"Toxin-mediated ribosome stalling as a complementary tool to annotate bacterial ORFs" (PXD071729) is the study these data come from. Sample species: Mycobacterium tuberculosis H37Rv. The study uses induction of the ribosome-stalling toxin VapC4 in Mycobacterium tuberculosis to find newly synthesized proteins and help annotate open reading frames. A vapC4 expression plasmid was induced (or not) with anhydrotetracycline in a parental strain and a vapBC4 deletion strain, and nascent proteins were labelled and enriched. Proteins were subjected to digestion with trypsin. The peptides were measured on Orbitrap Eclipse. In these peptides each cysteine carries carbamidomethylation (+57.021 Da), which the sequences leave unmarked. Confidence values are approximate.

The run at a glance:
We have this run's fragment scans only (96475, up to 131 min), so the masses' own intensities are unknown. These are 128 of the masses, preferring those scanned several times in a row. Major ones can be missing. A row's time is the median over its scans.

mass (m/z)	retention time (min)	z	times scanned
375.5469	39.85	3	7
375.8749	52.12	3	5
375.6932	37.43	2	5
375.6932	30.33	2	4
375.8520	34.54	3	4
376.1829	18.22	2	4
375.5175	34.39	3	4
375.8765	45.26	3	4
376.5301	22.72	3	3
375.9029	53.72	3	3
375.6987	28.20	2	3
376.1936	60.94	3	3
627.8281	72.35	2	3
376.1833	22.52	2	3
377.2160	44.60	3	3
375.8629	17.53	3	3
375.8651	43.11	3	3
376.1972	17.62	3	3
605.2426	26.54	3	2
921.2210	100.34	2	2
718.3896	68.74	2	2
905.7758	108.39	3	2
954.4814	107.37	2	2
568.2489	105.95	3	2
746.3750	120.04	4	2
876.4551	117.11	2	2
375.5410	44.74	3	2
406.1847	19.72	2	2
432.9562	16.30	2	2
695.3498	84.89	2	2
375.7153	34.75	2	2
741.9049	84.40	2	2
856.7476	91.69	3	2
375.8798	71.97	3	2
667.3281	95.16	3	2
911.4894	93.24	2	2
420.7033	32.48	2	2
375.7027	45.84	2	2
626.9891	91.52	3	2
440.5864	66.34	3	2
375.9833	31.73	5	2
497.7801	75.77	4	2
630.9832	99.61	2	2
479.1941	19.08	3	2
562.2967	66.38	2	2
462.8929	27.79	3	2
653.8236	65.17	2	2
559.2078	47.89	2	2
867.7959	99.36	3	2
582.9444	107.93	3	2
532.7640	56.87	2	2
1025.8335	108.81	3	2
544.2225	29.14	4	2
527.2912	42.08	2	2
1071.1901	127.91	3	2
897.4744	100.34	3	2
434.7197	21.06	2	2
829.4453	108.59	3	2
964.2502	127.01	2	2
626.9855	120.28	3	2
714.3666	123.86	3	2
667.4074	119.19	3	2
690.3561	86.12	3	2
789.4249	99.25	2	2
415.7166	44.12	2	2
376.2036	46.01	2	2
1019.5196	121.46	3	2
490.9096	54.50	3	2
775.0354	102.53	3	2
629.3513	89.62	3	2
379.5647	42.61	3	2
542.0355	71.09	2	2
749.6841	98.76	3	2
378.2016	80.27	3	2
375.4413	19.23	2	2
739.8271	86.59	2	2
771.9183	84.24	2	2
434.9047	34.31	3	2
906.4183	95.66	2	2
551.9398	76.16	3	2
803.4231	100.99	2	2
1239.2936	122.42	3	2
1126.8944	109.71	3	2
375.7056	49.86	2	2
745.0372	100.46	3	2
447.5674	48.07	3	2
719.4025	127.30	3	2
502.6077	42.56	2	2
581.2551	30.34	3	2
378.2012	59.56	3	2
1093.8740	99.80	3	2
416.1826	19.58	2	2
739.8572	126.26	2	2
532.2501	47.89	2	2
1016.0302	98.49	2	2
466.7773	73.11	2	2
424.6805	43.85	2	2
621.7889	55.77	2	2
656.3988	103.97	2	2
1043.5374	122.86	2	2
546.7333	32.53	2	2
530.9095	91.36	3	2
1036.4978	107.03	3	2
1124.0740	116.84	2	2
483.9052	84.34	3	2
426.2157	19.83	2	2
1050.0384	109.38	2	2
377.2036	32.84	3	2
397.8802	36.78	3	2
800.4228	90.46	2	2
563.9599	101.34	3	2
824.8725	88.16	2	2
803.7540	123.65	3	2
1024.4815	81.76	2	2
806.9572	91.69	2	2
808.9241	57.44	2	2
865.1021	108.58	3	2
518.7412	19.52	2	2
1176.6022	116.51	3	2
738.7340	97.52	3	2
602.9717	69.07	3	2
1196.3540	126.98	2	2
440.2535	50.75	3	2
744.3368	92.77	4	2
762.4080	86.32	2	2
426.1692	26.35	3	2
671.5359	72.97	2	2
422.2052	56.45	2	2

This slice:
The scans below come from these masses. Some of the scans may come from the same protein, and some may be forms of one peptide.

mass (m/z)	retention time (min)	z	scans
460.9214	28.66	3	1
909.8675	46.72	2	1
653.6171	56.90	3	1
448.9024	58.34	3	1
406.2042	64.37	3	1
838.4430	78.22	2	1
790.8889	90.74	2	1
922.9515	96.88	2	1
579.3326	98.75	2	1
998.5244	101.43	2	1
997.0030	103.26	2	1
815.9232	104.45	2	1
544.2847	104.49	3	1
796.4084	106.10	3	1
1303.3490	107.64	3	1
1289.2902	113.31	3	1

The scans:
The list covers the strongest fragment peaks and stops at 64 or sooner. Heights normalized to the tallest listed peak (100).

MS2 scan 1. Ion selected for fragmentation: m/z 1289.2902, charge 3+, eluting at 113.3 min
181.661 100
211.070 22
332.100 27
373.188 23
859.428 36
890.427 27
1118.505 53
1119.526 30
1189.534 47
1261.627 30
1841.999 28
Rank 1: GNCFIFADGAAAVVVGETPFQGIGPTVAGSDGEQADAIR isolated at M+1
Estimated confidence: 60%
Protein: Mycobacterial beta-ketoacyl-[acyl-carrier-protein] synthase III (fabH, P9WNG3), if the peptide is right
Annotated peaks:
181.661 100 unknown
211.070 22 unknown
332.100 27 b3
373.188 23 internal-PFQ
859.428 36 y8
890.427 27 unknown
1118.505 53 y11
1119.526 30 unknown
1189.534 47 y12
1261.627 30 unknown
1841.999 28 unknown

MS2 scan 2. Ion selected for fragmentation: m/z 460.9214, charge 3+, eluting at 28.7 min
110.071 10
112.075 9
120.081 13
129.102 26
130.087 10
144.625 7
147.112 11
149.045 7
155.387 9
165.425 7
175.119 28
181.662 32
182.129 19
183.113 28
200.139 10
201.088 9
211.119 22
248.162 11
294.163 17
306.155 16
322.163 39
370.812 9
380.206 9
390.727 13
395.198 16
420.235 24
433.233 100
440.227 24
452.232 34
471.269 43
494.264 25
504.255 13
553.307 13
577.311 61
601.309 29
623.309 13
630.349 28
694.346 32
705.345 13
Rank 1: ARPDIARPGAGGSR
Estimated confidence: 90%
Protein: Bifunctional apolipoprotein N-acyltransferase/polyprenol monophosphomannose synthase (ppm1, O53493)
Annotated peaks:
110.071 10 unknown
112.075 9 unknown
120.081 13 unknown
129.102 26 unknown
130.087 10 unknown
144.625 7 unknown
147.112 11 unknown
149.045 7 unknown
155.387 9 unknown
165.425 7 unknown
175.119 28 y1
181.662 32 unknown
182.129 19 unknown
183.113 28 unknown
200.139 10 unknown
201.088 9 unknown
211.119 22 b2-NH3
248.162 11 unknown
294.163 17 unknown
306.155 16 unknown
322.163 39 unknown
370.812 9 unknown
380.206 9 unknown
390.727 13 b7 2+
395.198 16 unknown
420.235 24 unknown
433.233 100 unknown
440.227 24 b4
452.232 34 unknown
471.269 43 y10 2+
494.264 25 unknown
504.255 13 y6
553.307 13 b5
577.311 61 y12 2+
601.309 29 y7
623.309 13 unknown
630.349 28 unknown
694.346 32 unknown
705.345 13 unknown

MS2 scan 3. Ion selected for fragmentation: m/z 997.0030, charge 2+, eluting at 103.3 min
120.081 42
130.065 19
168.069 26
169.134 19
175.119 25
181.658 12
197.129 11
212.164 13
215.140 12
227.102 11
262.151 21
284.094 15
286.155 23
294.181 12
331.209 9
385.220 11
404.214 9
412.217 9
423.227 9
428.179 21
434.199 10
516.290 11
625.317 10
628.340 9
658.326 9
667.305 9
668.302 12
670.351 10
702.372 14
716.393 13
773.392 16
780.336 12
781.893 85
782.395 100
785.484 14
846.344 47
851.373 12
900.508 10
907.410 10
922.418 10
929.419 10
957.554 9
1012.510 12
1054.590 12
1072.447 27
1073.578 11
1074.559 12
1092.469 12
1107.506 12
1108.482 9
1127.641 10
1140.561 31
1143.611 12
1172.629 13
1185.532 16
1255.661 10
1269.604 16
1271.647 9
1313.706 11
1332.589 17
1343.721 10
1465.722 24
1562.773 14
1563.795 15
Rank 1: ITTNPPVEGAFYWLNNR isolated at M+1
Estimated confidence: 99%
Protein: L,D-transpeptidase 2 (ldtB, I6Y9J2)
Annotated peaks:
120.081 42 Imm-F
130.065 19 unknown
168.069 26 unknown
169.134 19 unknown
175.119 25 y1
181.658 12 unknown
197.129 11 b2-H2O
212.164 13 unknown
215.140 12 b2
227.102 11 unknown
262.151 21 unknown
284.094 15 unknown
286.155 23 unknown
294.181 12 internal-PPV
331.209 9 unknown
385.220 11 unknown
404.214 9 unknown
412.217 9 b4-H2O
423.227 9 internal-PPVE
428.179 21 unknown
434.199 10 unknown
516.290 11 y4
625.317 10 unknown
628.340 9 unknown
658.326 9 unknown
667.305 9 unknown
668.302 12 unknown
670.351 10 unknown
702.372 14 y5
716.393 13 unknown
773.392 16 unknown
780.336 12 unknown
781.893 85 y13 2+
782.395 100 y13 2+ 13C
785.484 14 unknown
846.344 47 unknown
851.373 12 unknown
900.508 10 unknown
907.410 10 unknown
922.418 10 unknown
929.419 10 unknown
957.554 9 unknown
1012.510 12 y7
1054.590 12 unknown
1072.447 27 unknown
1073.578 11 unknown
1074.559 12 unknown
1092.469 12 unknown
1107.506 12 unknown
1108.482 9 unknown
1127.641 10 unknown
1140.561 31 y9
1143.611 12 unknown
1172.629 13 unknown
1185.532 16 unknown
1255.661 10 unknown
1269.604 16 y10
1271.647 9 unknown
1313.706 11 unknown
1332.589 17 unknown
1343.721 10 unknown
1465.722 24 y12
1562.773 14 y13
1563.795 15 unknown

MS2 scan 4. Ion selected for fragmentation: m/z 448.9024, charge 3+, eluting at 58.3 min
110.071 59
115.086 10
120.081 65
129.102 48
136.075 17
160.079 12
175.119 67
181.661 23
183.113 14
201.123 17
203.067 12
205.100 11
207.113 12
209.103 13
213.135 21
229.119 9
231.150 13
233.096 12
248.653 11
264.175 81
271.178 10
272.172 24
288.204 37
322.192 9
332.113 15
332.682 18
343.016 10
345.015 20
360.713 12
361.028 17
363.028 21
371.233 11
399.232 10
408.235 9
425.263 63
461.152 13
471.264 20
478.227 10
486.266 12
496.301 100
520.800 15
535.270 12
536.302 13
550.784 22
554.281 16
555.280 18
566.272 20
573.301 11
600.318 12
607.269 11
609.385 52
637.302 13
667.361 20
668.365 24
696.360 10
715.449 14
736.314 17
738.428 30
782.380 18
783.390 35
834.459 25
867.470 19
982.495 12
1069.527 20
Rank 1: KFSDEELAHLR
Estimated confidence: 99%
Protein: Methyltransferase domain-containing protein (Rv2423, P71925)
Annotated peaks:
110.071 59 Imm-H
115.086 10 unknown
120.081 65 Imm-F
129.102 48 unknown
136.075 17 unknown
160.079 12 unknown
175.119 67 y1
181.661 23 unknown
183.113 14 unknown
201.123 17 unknown
203.067 12 internal-SD
205.100 11 unknown
207.113 12 unknown
209.103 13 internal-AH
213.135 21 y3 2+
229.119 9 unknown
231.150 13 unknown
233.096 12 unknown
248.653 11 y4 2+
264.175 81 unknown
271.178 10 y2-NH3
272.172 24 unknown
288.204 37 y2
322.192 9 unknown
332.113 15 unknown
332.682 18 unknown
343.016 10 unknown
345.015 20 unknown
360.713 12 y6-H2O 2+
361.028 17 unknown
363.028 21 unknown
371.233 11 unknown
399.232 10 unknown
408.235 9 y3-NH3
425.263 63 y3
461.152 13 internal-SDEE
471.264 20 unknown
478.227 10 b4
486.266 12 unknown
496.301 100 y4
520.800 15 unknown
535.270 12 y9 2+
536.302 13 unknown
550.784 22 unknown
554.281 16 unknown
555.280 18 unknown
566.272 20 unknown
573.301 11 unknown
600.318 12 unknown
607.269 11 b5
609.385 52 y5
637.302 13 unknown
667.361 20 unknown
668.365 24 unknown
696.360 10 unknown
715.449 14 unknown
736.314 17 b6
738.428 30 y6
782.380 18 unknown
783.390 35 unknown
834.459 25 unknown
867.470 19 y7
982.495 12 y8
1069.527 20 y9

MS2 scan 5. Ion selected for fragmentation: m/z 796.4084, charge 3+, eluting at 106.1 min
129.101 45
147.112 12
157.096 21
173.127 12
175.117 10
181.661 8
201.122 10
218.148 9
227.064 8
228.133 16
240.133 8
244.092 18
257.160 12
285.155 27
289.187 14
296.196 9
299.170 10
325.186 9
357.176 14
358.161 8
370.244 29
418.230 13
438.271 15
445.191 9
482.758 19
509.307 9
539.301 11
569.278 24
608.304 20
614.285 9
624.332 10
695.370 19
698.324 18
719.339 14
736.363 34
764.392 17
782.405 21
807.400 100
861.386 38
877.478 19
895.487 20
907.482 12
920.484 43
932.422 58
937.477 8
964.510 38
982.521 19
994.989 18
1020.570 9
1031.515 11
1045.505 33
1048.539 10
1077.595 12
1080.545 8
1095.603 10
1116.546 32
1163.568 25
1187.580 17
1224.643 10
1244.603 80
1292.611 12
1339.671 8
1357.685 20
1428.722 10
Rank 1: not identified
Part of the spectrum fits: GVAGIDGTVSTAIGAALAYEGAHER, charge 3, m/z 796.07; its peaks: b2 157.096, y1 175.117, b3 228.133, b4 285.155, y5 569.278, y6 698.324, y7 861.386, y8 932.422, y9 1045.505, y10 1116.546, y11 1187.580, y12 1244.603, y13 1357.685, y14 1428.722

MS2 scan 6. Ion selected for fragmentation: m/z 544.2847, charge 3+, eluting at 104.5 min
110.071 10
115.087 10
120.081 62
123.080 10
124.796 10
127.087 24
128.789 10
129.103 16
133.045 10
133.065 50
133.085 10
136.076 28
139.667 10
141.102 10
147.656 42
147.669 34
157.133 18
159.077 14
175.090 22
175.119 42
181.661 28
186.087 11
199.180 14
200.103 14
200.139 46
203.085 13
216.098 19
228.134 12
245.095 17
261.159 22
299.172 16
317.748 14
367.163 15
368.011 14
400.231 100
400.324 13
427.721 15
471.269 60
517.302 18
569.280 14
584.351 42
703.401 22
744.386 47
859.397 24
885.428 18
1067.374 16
Rank 1: NLFELAAQCLAPGAR
Estimated confidence: 90%
Protein: Methyltransferase domain-containing protein (Rv2423, P71925)
Annotated peaks:
110.071 10 unknown
115.087 10 unknown
120.081 62 Imm-F
123.080 10 unknown
124.796 10 unknown
127.087 24 unknown
128.789 10 unknown
129.103 16 unknown
133.045 10 Imm-C(cam)
133.065 50 unknown
133.085 10 unknown
136.076 28 unknown
139.667 10 unknown
141.102 10 unknown
147.656 42 unknown
147.669 34 unknown
157.133 18 unknown
159.077 14 unknown
175.090 22 unknown
175.119 42 y1
181.661 28 unknown
186.087 11 unknown
199.180 14 unknown
200.103 14 unknown
200.139 46 a2
203.085 13 unknown
216.098 19 unknown
228.134 12 b2
245.095 17 unknown
261.159 22 unknown
299.172 16 unknown
317.748 14 unknown
367.163 15 unknown
368.011 14 unknown
400.231 100 y4
400.324 13 unknown
427.721 15 unknown
471.269 60 y5
517.302 18 unknown
569.280 14 unknown
584.351 42 y6
703.401 22 unknown
744.386 47 y7
859.397 24 unknown
885.428 18 unknown
1067.374 16 unknown

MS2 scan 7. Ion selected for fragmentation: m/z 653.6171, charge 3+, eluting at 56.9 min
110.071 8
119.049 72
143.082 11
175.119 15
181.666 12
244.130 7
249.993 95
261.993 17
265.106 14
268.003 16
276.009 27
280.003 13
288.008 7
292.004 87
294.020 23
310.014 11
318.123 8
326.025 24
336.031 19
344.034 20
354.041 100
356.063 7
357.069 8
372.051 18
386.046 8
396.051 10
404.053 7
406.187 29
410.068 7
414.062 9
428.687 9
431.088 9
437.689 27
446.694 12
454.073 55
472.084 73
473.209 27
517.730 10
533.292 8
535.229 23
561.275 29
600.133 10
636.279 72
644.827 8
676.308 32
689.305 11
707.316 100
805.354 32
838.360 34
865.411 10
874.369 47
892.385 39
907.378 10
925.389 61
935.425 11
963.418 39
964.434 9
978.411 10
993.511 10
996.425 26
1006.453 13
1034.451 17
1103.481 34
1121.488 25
Rank 1: RFAADDESAASMATEACR
Estimated confidence: 99%
Protein: Mycobacterial beta-ketoacyl-[acyl-carrier-protein] synthase III (fabH, P9WNG3)
Annotated peaks:
110.071 8 unknown
119.049 72 unknown
143.082 11 internal-AA
175.119 15 y1
181.666 12 unknown
244.130 7 unknown
249.993 95 unknown
261.993 17 unknown
265.106 14 unknown
268.003 16 unknown
276.009 27 unknown
280.003 13 unknown
288.008 7 unknown
292.004 87 unknown
294.020 23 unknown
310.014 11 unknown
318.123 8 y2-NH3
326.025 24 unknown
336.031 19 unknown
344.034 20 unknown
354.041 100 unknown
356.063 7 unknown
357.069 8 unknown
372.051 18 unknown
386.046 8 unknown
396.051 10 unknown
404.053 7 unknown
406.187 29 y3
410.068 7 unknown
414.062 9 unknown
428.687 9 unknown
431.088 9 unknown
437.689 27 b8-H2O 2+
446.694 12 b8 2+
454.073 55 unknown
472.084 73 unknown
473.209 27 b9-H2O 2+
517.730 10 b10 2+
533.292 8 unknown
535.229 23 y4
561.275 29 b5
600.133 10 unknown
636.279 72 y5
644.827 8 unknown
676.308 32 b6
689.305 11 y6-H2O
707.316 100 y6
805.354 32 b7
838.360 34 y7
865.411 10 unknown
874.369 47 b8-H2O
892.385 39 b8
907.378 10 y8-H2O
925.389 61 y8
935.425 11 a9
963.418 39 b9
964.434 9 unknown
978.411 10 y9-H2O
993.511 10 unknown
996.425 26 y9
1006.453 13 unknown
1034.451 17 b10
1103.481 34 b11-H2O
1121.488 25 b11

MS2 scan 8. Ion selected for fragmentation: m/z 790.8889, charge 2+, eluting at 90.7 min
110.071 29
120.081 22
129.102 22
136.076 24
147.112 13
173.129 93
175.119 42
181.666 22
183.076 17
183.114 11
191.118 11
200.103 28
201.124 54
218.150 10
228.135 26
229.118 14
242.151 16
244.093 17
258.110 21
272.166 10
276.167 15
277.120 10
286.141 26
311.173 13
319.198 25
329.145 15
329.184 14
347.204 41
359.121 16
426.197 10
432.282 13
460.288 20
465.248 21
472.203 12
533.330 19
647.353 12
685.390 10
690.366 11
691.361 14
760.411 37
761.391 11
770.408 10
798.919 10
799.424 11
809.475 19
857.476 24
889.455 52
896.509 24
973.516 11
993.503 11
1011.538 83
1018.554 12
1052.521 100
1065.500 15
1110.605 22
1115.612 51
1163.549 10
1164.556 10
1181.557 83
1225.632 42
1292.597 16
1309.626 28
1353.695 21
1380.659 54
Rank 1: TVAQEYENWIATR
Estimated confidence: 99%
Protein: Methyltransferase domain-containing protein (Rv2423, P71925)
Annotated peaks:
110.071 29 unknown
120.081 22 unknown
129.102 22 unknown
136.076 24 Imm-Y
147.112 13 unknown
173.129 93 a2
175.119 42 y1
181.666 22 unknown
183.076 17 unknown
183.114 11 b2-H2O
191.118 11 unknown
200.103 28 internal-AQ
201.124 54 b2
218.150 10 unknown
228.135 26 unknown
229.118 14 unknown
242.151 16 unknown
244.093 17 internal-EN
258.110 21 internal-QE
272.166 10 unknown
276.167 15 y2
277.120 10 unknown
286.141 26 unknown
311.173 13 unknown
319.198 25 unknown
329.145 15 internal-AQE
329.184 14 unknown
347.204 41 y3
359.121 16 unknown
426.197 10 unknown
432.282 13 unknown
460.288 20 y4
465.248 21 unknown
472.203 12 unknown
533.330 19 unknown
647.353 12 unknown
685.390 10 unknown
690.366 11 unknown
691.361 14 unknown
760.411 37 y6
761.391 11 unknown
770.408 10 unknown
798.919 10 unknown
799.424 11 unknown
809.475 19 unknown
857.476 24 unknown
889.455 52 y7
896.509 24 unknown
973.516 11 unknown
993.503 11 unknown
1011.538 83 unknown
1018.554 12 unknown
1052.521 100 y8
1065.500 15 unknown
1110.605 22 unknown
1115.612 51 unknown
1163.549 10 y9-H2O
1164.556 10 y9-H2O 13C
1181.557 83 y9
1225.632 42 unknown
1292.597 16 y10-NH3
1309.626 28 y10
1353.695 21 unknown
1380.659 54 y11

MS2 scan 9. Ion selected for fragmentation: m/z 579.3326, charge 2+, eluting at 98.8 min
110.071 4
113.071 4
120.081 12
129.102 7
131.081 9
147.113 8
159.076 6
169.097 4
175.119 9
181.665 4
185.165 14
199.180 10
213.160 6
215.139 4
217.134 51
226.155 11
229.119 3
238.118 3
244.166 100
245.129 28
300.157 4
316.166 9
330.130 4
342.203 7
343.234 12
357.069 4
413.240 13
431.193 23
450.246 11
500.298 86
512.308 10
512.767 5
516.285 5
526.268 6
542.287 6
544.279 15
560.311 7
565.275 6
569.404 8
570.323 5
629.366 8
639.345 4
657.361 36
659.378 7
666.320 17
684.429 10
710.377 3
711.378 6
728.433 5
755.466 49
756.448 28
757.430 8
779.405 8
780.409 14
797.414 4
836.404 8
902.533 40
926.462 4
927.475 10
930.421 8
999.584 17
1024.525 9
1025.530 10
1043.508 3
Rank 1: GTPFADLLVPK
Estimated confidence: 99%
Protein: L,D-transpeptidase 2 (ldtB, I6Y9J2)
Annotated peaks:
110.071 4 unknown
113.071 4 unknown
120.081 12 Imm-F
129.102 7 y1-H2O
131.081 9 a2
147.113 8 y1
159.076 6 b2
169.097 4 unknown
175.119 9 unknown
181.665 4 unknown
185.165 14 unknown
199.180 10 unknown
213.160 6 unknown
215.139 4 unknown
217.134 51 internal-PF-CO
226.155 11 y2-H2O
229.119 3 internal-DL
238.118 3 b3-H2O
244.166 100 y2
245.129 28 internal-PF
300.157 4 internal-ADL
316.166 9 internal-PFA
330.130 4 unknown
342.203 7 unknown
343.234 12 y3
357.069 4 unknown
413.240 13 internal-ADLL
431.193 23 internal-PFAD
450.246 11 unknown
500.298 86 y9 2+
512.308 10 unknown
512.767 5 unknown
516.285 5 unknown
526.268 6 unknown
542.287 6 unknown
544.279 15 internal-PFADL
560.311 7 unknown
565.275 6 unknown
569.404 8 y5
570.323 5 parent-H2O 2+
629.366 8 unknown
639.345 4 unknown
657.361 36 internal-PFADLL
659.378 7 unknown
666.320 17 unknown
684.429 10 y6
710.377 3 unknown
711.378 6 unknown
728.433 5 unknown
755.466 49 y7
756.448 28 unknown
757.430 8 unknown
779.405 8 unknown
780.409 14 unknown
797.414 4 b8-H2O
836.404 8 unknown
902.533 40 y8
926.462 4 unknown
927.475 10 unknown
930.421 8 unknown
999.584 17 y9
1024.525 9 unknown
1025.530 10 unknown
1043.508 3 unknown
Probable co-eluting peptide: LVEEAPAPFLTDFQR, charge 3, m/z 578.30; its peaks: y1 175.119, b2 213.160, b3 342.203, y3 450.246, y4 565.275, y5 666.320, b7 710.377, y6 779.405

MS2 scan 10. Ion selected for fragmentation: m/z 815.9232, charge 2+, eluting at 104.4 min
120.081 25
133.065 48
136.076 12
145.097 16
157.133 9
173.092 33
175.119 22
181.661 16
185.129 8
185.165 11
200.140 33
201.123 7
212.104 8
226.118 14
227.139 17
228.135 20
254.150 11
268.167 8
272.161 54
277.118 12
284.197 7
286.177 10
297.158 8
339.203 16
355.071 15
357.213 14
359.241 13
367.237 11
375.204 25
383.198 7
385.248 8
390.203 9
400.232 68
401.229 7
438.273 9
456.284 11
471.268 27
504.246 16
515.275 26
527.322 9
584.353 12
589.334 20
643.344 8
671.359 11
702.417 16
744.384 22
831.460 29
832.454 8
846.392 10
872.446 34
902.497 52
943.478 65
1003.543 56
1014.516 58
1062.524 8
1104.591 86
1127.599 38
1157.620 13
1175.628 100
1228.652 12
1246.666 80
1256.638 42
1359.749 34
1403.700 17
The same neutral mass as scan 6, at another charge and at about the same time. Recurring here: that scan's b2, y1, y4, y5, y6 and y7.
Rank 1: NLFELAAQCLAPGAR
Estimated confidence: 99%
Protein: Methyltransferase domain-containing protein (Rv2423, P71925)
Annotated peaks:
120.081 25 Imm-F
133.065 48 unknown
136.076 12 unknown
145.097 16 unknown
157.133 9 unknown
173.092 33 unknown
175.119 22 y1
181.661 16 unknown
185.129 8 unknown
185.165 11 unknown
200.140 33 a2
201.123 7 unknown
212.104 8 unknown
226.118 14 internal-APG
227.139 17 unknown
228.135 20 b2
254.150 11 unknown
268.167 8 unknown
272.161 54 unknown
277.118 12 unknown
284.197 7 unknown
286.177 10 unknown
297.158 8 internal-APGA
339.203 16 internal-LAPG
355.071 15 unknown
357.213 14 unknown
359.241 13 unknown
367.237 11 unknown
375.204 25 b3
383.198 7 unknown
385.248 8 unknown
390.203 9 internal-LFE
400.232 68 y4
401.229 7 unknown
438.273 9 unknown
456.284 11 unknown
471.268 27 y5
504.246 16 b4
515.275 26 unknown
527.322 9 unknown
584.353 12 y6
589.334 20 unknown
643.344 8 unknown
671.359 11 unknown
702.417 16 unknown
744.384 22 y7
831.460 29 unknown
832.454 8 unknown
846.392 10 unknown
872.446 34 y8
902.497 52 unknown
943.478 65 y9
1003.543 56 unknown
1014.516 58 y10
1062.524 8 unknown
1104.591 86 unknown
1127.599 38 y11
1157.620 13 unknown
1175.628 100 unknown
1228.652 12 unknown
1246.666 80 unknown
1256.638 42 y12
1359.749 34 unknown
1403.700 17 y13
Probable co-eluting peptide: TAVLAATTAELTEALR, charge 2, m/z 815.95; its peaks: b2 173.092, b3 272.161, y3 359.241, b4 385.248, b5 456.284, b6 527.322, y5 589.334, y6 702.417, y7 831.460, y8 902.497, y9 1003.543, y10 1104.591, y11 1175.628, y12 1246.666, y13 1359.749

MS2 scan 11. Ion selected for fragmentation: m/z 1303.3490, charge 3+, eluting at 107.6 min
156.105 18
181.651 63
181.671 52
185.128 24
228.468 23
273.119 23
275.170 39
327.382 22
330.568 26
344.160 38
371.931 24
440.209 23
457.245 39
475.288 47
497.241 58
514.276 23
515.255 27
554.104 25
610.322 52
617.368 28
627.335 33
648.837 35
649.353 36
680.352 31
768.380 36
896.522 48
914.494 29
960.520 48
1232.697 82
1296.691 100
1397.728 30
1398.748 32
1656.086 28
Rank 1: ALSNAGLSAADIDGVIVTTNTHFLQTPPAAPM[+15.9949]VAASLGAK isolated at M+1
Estimated confidence: 60%
Protein: Mycobacterial beta-ketoacyl-[acyl-carrier-protein] synthase III (fabH, P9WNG3), if the peptide is right
Annotated peaks:
156.105 18 unknown
181.651 63 unknown
181.671 52 unknown
185.128 24 b2
228.468 23 unknown
273.119 23 internal-SNA
275.170 39 y3
327.382 22 unknown
330.568 26 unknown
344.160 38 internal-PM[+15.9949]V
371.931 24 unknown
440.209 23 b5-NH3
457.245 39 b5
475.288 47 y5
497.241 58 b6-NH3
514.276 23 unknown
515.255 27 unknown
554.104 25 unknown
610.322 52 b7-NH3
617.368 28 y7
627.335 33 b7
648.837 35 unknown
649.353 36 unknown
680.352 31 unknown
768.380 36 b9-NH3
896.522 48 y10-CH4SO
914.494 29 unknown
960.520 48 y10
1232.697 82 y14-CH4SO
1296.691 100 y14
1397.728 30 y15
1398.748 32 unknown
1656.086 28 unknown

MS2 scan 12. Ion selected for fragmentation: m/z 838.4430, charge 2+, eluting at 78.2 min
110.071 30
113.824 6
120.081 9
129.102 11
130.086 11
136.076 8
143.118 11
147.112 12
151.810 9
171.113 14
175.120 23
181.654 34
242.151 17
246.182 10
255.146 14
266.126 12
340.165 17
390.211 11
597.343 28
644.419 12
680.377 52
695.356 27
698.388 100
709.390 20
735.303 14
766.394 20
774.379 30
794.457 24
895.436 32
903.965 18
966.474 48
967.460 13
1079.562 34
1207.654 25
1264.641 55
Rank 1: AVLQGQLAEAYAASQR
Estimated confidence: 99%
Protein: Methyltransferase domain-containing protein (Rv2423, P71925)
Annotated peaks:
110.071 30 unknown
113.824 6 unknown
120.081 9 unknown
129.102 11 unknown
130.086 11 unknown
136.076 8 Imm-Y
143.118 11 a2
147.112 12 unknown
151.810 9 unknown
171.113 14 b2
175.120 23 y1
181.654 34 unknown
242.151 17 unknown
246.182 10 unknown
255.146 14 unknown
266.126 12 unknown
340.165 17 unknown
390.211 11 y3
597.343 28 b6
644.419 12 unknown
680.377 52 unknown
695.356 27 y6
698.388 100 unknown
709.390 20 unknown
735.303 14 unknown
766.394 20 y7
774.379 30 unknown
794.457 24 unknown
895.436 32 y8
903.965 18 unknown
966.474 48 y9
967.460 13 unknown
1079.562 34 y10
1207.654 25 unknown
1264.641 55 y12

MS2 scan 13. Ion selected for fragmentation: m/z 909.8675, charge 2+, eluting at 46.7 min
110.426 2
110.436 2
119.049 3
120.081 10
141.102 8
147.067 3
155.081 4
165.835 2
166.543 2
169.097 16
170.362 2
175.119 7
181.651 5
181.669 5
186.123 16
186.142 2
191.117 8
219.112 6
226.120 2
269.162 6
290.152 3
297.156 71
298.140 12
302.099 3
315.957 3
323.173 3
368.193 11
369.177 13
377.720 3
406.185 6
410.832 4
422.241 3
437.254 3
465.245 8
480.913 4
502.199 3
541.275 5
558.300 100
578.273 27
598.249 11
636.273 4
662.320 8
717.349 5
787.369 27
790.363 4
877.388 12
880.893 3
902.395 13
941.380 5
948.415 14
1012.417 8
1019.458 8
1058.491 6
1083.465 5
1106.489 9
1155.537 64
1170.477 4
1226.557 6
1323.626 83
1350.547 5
Relative to scan 7, the neutral mass is about 140.11 Da lighter. Recurring here: that scan's y1, y3 and y5.
Rank 1: FAADDESAASM[+15.9949]ATEACR
Estimated confidence: 90%
Protein: Mycobacterial beta-ketoacyl-[acyl-carrier-protein] synthase III (fabH, P9WNG3)
Annotated peaks:
110.426 2 unknown
110.436 2 unknown
119.049 3 unknown
120.081 10 Imm-F
141.102 8 unknown
147.067 3 unknown
155.081 4 unknown
165.835 2 unknown
166.543 2 unknown
169.097 16 unknown
170.362 2 unknown
175.119 7 y1
181.651 5 unknown
181.669 5 unknown
186.123 16 unknown
186.142 2 unknown
191.117 8 a2
219.112 6 b2
226.120 2 unknown
269.162 6 unknown
290.152 3 b3
297.156 71 unknown
298.140 12 unknown
302.099 3 unknown
315.957 3 unknown
323.173 3 unknown
368.193 11 unknown
369.177 13 unknown
377.720 3 unknown
406.185 6 y3
410.832 4 unknown
422.241 3 unknown
437.254 3 unknown
465.245 8 unknown
480.913 4 unknown
502.199 3 b5-H2O
541.275 5 unknown
558.300 100 unknown
578.273 27 unknown
598.249 11 unknown
636.273 4 y5
662.320 8 unknown
717.349 5 unknown
787.369 27 unknown
790.363 4 unknown
877.388 12 y8-CH4SO
880.893 3 unknown
902.395 13 unknown
941.380 5 y8
948.415 14 y9-CH4SO
1012.417 8 y9
1019.458 8 y10-CH4SO
1058.491 6 unknown
1083.465 5 y10
1106.489 9 y11-CH4SO
1155.537 64 unknown
1170.477 4 y11
1226.557 6 unknown
1323.626 83 unknown
1350.547 5 unknown

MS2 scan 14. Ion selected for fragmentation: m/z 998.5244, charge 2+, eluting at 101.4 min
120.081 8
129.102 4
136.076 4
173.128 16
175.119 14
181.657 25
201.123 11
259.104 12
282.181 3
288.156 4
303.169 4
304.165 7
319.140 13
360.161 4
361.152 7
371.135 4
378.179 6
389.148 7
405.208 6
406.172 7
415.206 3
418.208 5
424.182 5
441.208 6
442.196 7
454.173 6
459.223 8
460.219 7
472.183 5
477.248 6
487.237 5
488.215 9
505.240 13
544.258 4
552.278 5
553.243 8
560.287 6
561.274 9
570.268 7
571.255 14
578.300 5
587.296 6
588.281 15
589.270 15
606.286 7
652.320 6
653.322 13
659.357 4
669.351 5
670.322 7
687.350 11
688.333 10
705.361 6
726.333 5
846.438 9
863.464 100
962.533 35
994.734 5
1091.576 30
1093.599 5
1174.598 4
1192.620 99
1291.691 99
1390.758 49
Rank 1: TVSNGFVVTEVPITFTER
Estimated confidence: 99%
Protein: Bifunctional apolipoprotein N-acyltransferase/polyprenol monophosphomannose synthase (ppm1, O53493)
Annotated peaks:
120.081 8 Imm-F
129.102 4 unknown
136.076 4 unknown
173.128 16 a2
175.119 14 y1
181.657 25 unknown
201.123 11 b2
259.104 12 internal-SNG
282.181 3 unknown
288.156 4 b3
303.169 4 unknown
304.165 7 y2
319.140 13 internal-NGF
360.161 4 unknown
361.152 7 unknown
371.135 4 unknown
378.179 6 unknown
389.148 7 unknown
405.208 6 y3
406.172 7 internal-SNGF
415.206 3 unknown
418.208 5 internal-NGFV
424.182 5 unknown
441.208 6 b5-H2O
442.196 7 b5-NH3
454.173 6 unknown
459.223 8 b5
460.219 7 unknown
472.183 5 unknown
477.248 6 unknown
487.237 5 unknown
488.215 9 unknown
505.240 13 unknown
544.258 4 unknown
552.278 5 y4
553.243 8 unknown
560.287 6 unknown
561.274 9 unknown
570.268 7 unknown
571.255 14 unknown
578.300 5 unknown
587.296 6 unknown
588.281 15 b6-H2O
589.270 15 unknown
606.286 7 b6
652.320 6 unknown
653.322 13 y5
659.357 4 unknown
669.351 5 unknown
670.322 7 unknown
687.350 11 b7-H2O
688.333 10 b7-NH3
705.361 6 b7
726.333 5 unknown
846.438 9 y7-NH3
863.464 100 y7
962.533 35 y8
994.734 5 unknown
1091.576 30 y9
1093.599 5 unknown
1174.598 4 unknown
1192.620 99 y10
1291.691 99 y11
1390.758 49 y12

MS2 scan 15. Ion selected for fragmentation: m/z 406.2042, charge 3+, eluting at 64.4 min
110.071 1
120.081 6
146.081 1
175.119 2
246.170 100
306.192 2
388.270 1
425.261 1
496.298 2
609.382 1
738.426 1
Against scan 4, this peptide measures about 128.09 Da lighter. Shared peaks include scan 4's y1, y3, y4, y5 and y6.
Rank 1: FSDEELAHLR
Estimated confidence: 90%
Protein: Methyltransferase domain-containing protein (Rv2423, P71925)
Annotated peaks:
110.071 1 Imm-H
120.081 6 Imm-F
146.081 1 unknown
175.119 2 y1
246.170 100 unknown
306.192 2 unknown
388.270 1 unknown
425.261 1 y3
496.298 2 y4
609.382 1 y5
738.426 1 y6

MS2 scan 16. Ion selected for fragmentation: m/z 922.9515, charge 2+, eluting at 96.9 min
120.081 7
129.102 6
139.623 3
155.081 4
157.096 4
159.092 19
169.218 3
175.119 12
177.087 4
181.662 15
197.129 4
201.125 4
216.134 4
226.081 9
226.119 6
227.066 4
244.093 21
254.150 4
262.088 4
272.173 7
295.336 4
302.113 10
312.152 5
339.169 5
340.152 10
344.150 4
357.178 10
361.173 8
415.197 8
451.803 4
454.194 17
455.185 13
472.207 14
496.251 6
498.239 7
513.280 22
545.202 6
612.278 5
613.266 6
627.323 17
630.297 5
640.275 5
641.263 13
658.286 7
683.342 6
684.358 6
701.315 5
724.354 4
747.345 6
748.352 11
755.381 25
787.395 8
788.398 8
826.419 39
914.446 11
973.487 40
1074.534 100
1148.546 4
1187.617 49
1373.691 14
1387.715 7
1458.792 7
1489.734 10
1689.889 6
Rank 1: QDIDWITFAQNPSGPR
Estimated confidence: 99%
Protein: Mycobacterial beta-ketoacyl-[acyl-carrier-protein] synthase III (fabH, P9WNG3)
Annotated peaks:
120.081 7 Imm-F
129.102 6 unknown
139.623 3 unknown
155.081 4 internal-GP
157.096 4 unknown
159.092 19 Imm-W
169.218 3 unknown
175.119 12 y1
177.087 4 unknown
181.662 15 unknown
197.129 4 unknown
201.125 4 unknown
216.134 4 unknown
226.081 9 b2-H2O
226.119 6 unknown
227.066 4 b2-NH3
244.093 21 b2
254.150 4 unknown
262.088 4 unknown
272.173 7 y2
295.336 4 unknown
302.113 10 internal-DW
312.152 5 unknown
339.169 5 b3-H2O
340.152 10 b3-NH3
344.150 4 unknown
357.178 10 b3
361.173 8 unknown
415.197 8 internal-IDW
451.803 4 unknown
454.194 17 b4-H2O
455.185 13 unknown
472.207 14 b4
496.251 6 y5-NH3
498.239 7 unknown
513.280 22 y5
545.202 6 unknown
612.278 5 unknown
613.266 6 unknown
627.323 17 y6
630.297 5 unknown
640.275 5 b5-H2O
641.263 13 b5-NH3
658.286 7 b5
683.342 6 unknown
684.358 6 unknown
701.315 5 unknown
724.354 4 unknown
747.345 6 unknown
748.352 11 unknown
755.381 25 y7
787.395 8 unknown
788.398 8 unknown
826.419 39 y8
914.446 11 parent-NH3 2+
973.487 40 y9
1074.534 100 y10
1148.546 4 unknown
1187.617 49 y11
1373.691 14 y12
1387.715 7 unknown
1458.792 7 unknown
1489.734 10 unknown
1689.889 6 unknown

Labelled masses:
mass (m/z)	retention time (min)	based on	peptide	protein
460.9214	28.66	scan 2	ARPDIARPGAGGSR	ppm1
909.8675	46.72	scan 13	FAADDESAASM[+15.9949]ATEACR	fabH
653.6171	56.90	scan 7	RFAADDESAASMATEACR	fabH
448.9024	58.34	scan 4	KFSDEELAHLR	Methyltransferase domain-containing protein (P71925)
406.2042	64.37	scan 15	FSDEELAHLR	Methyltransferase domain-containing protein (P71925)
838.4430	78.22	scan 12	AVLQGQLAEAYAASQR	Methyltransferase domain-containing protein (P71925)
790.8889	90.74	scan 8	TVAQEYENWIATR	Methyltransferase domain-containing protein (P71925)
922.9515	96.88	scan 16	QDIDWITFAQNPSGPR	fabH
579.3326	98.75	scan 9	GTPFADLLVPK	ldtB
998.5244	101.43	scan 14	TVSNGFVVTEVPITFTER	ppm1
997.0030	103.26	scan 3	ITTNPPVEGAFYWLNNR isolated at M+1	ldtB
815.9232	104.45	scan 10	NLFELAAQCLAPGAR	Methyltransferase domain-containing protein (P71925)
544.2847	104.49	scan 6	NLFELAAQCLAPGAR	Methyltransferase domain-containing protein (P71925)
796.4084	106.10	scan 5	unlabelled	-
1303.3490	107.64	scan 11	ALSNAGLSAADIDGVIVTTNTHFLQTPPAAPM[+15.9949]VAASLGAK isolated at M+1 (uncertain)	fabH, if the peptide is right
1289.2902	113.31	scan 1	GNCFIFADGAAAVVVGETPFQGIGPTVAGSDGEQADAIR isolated at M+1 (uncertain)	fabH, if the peptide is right

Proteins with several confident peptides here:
- Scans 2 and 14: 2 peptides of Bifunctional apolipoprotein N-acyltransferase/polyprenol monophosphomannose synthase (ppm1, O53493). These scans cover residues 800-817 and 853-866 of its 874 residues.
- Scans 3 and 9: 2 peptides of L,D-transpeptidase 2 (ldtB, I6Y9J2). These scans cover residues 51-61 and 190-206 of its 408 residues.
- Scans 4, 6, 8, 10, 12 and 15: 5 peptides of Methyltransferase domain-containing protein (Rv2423, P71925). These scans cover residues 59-85, 110-122 and 233-247 of its 348 residues.
- Scans 7, 13 and 16: 3 peptides of Mycobacterial beta-ketoacyl-[acyl-carrier-protein] synthase III (fabH, P9WNG3). These scans cover residues 53-70 and 201-216 of its 335 residues. Scans 1 and 11 may belong here too.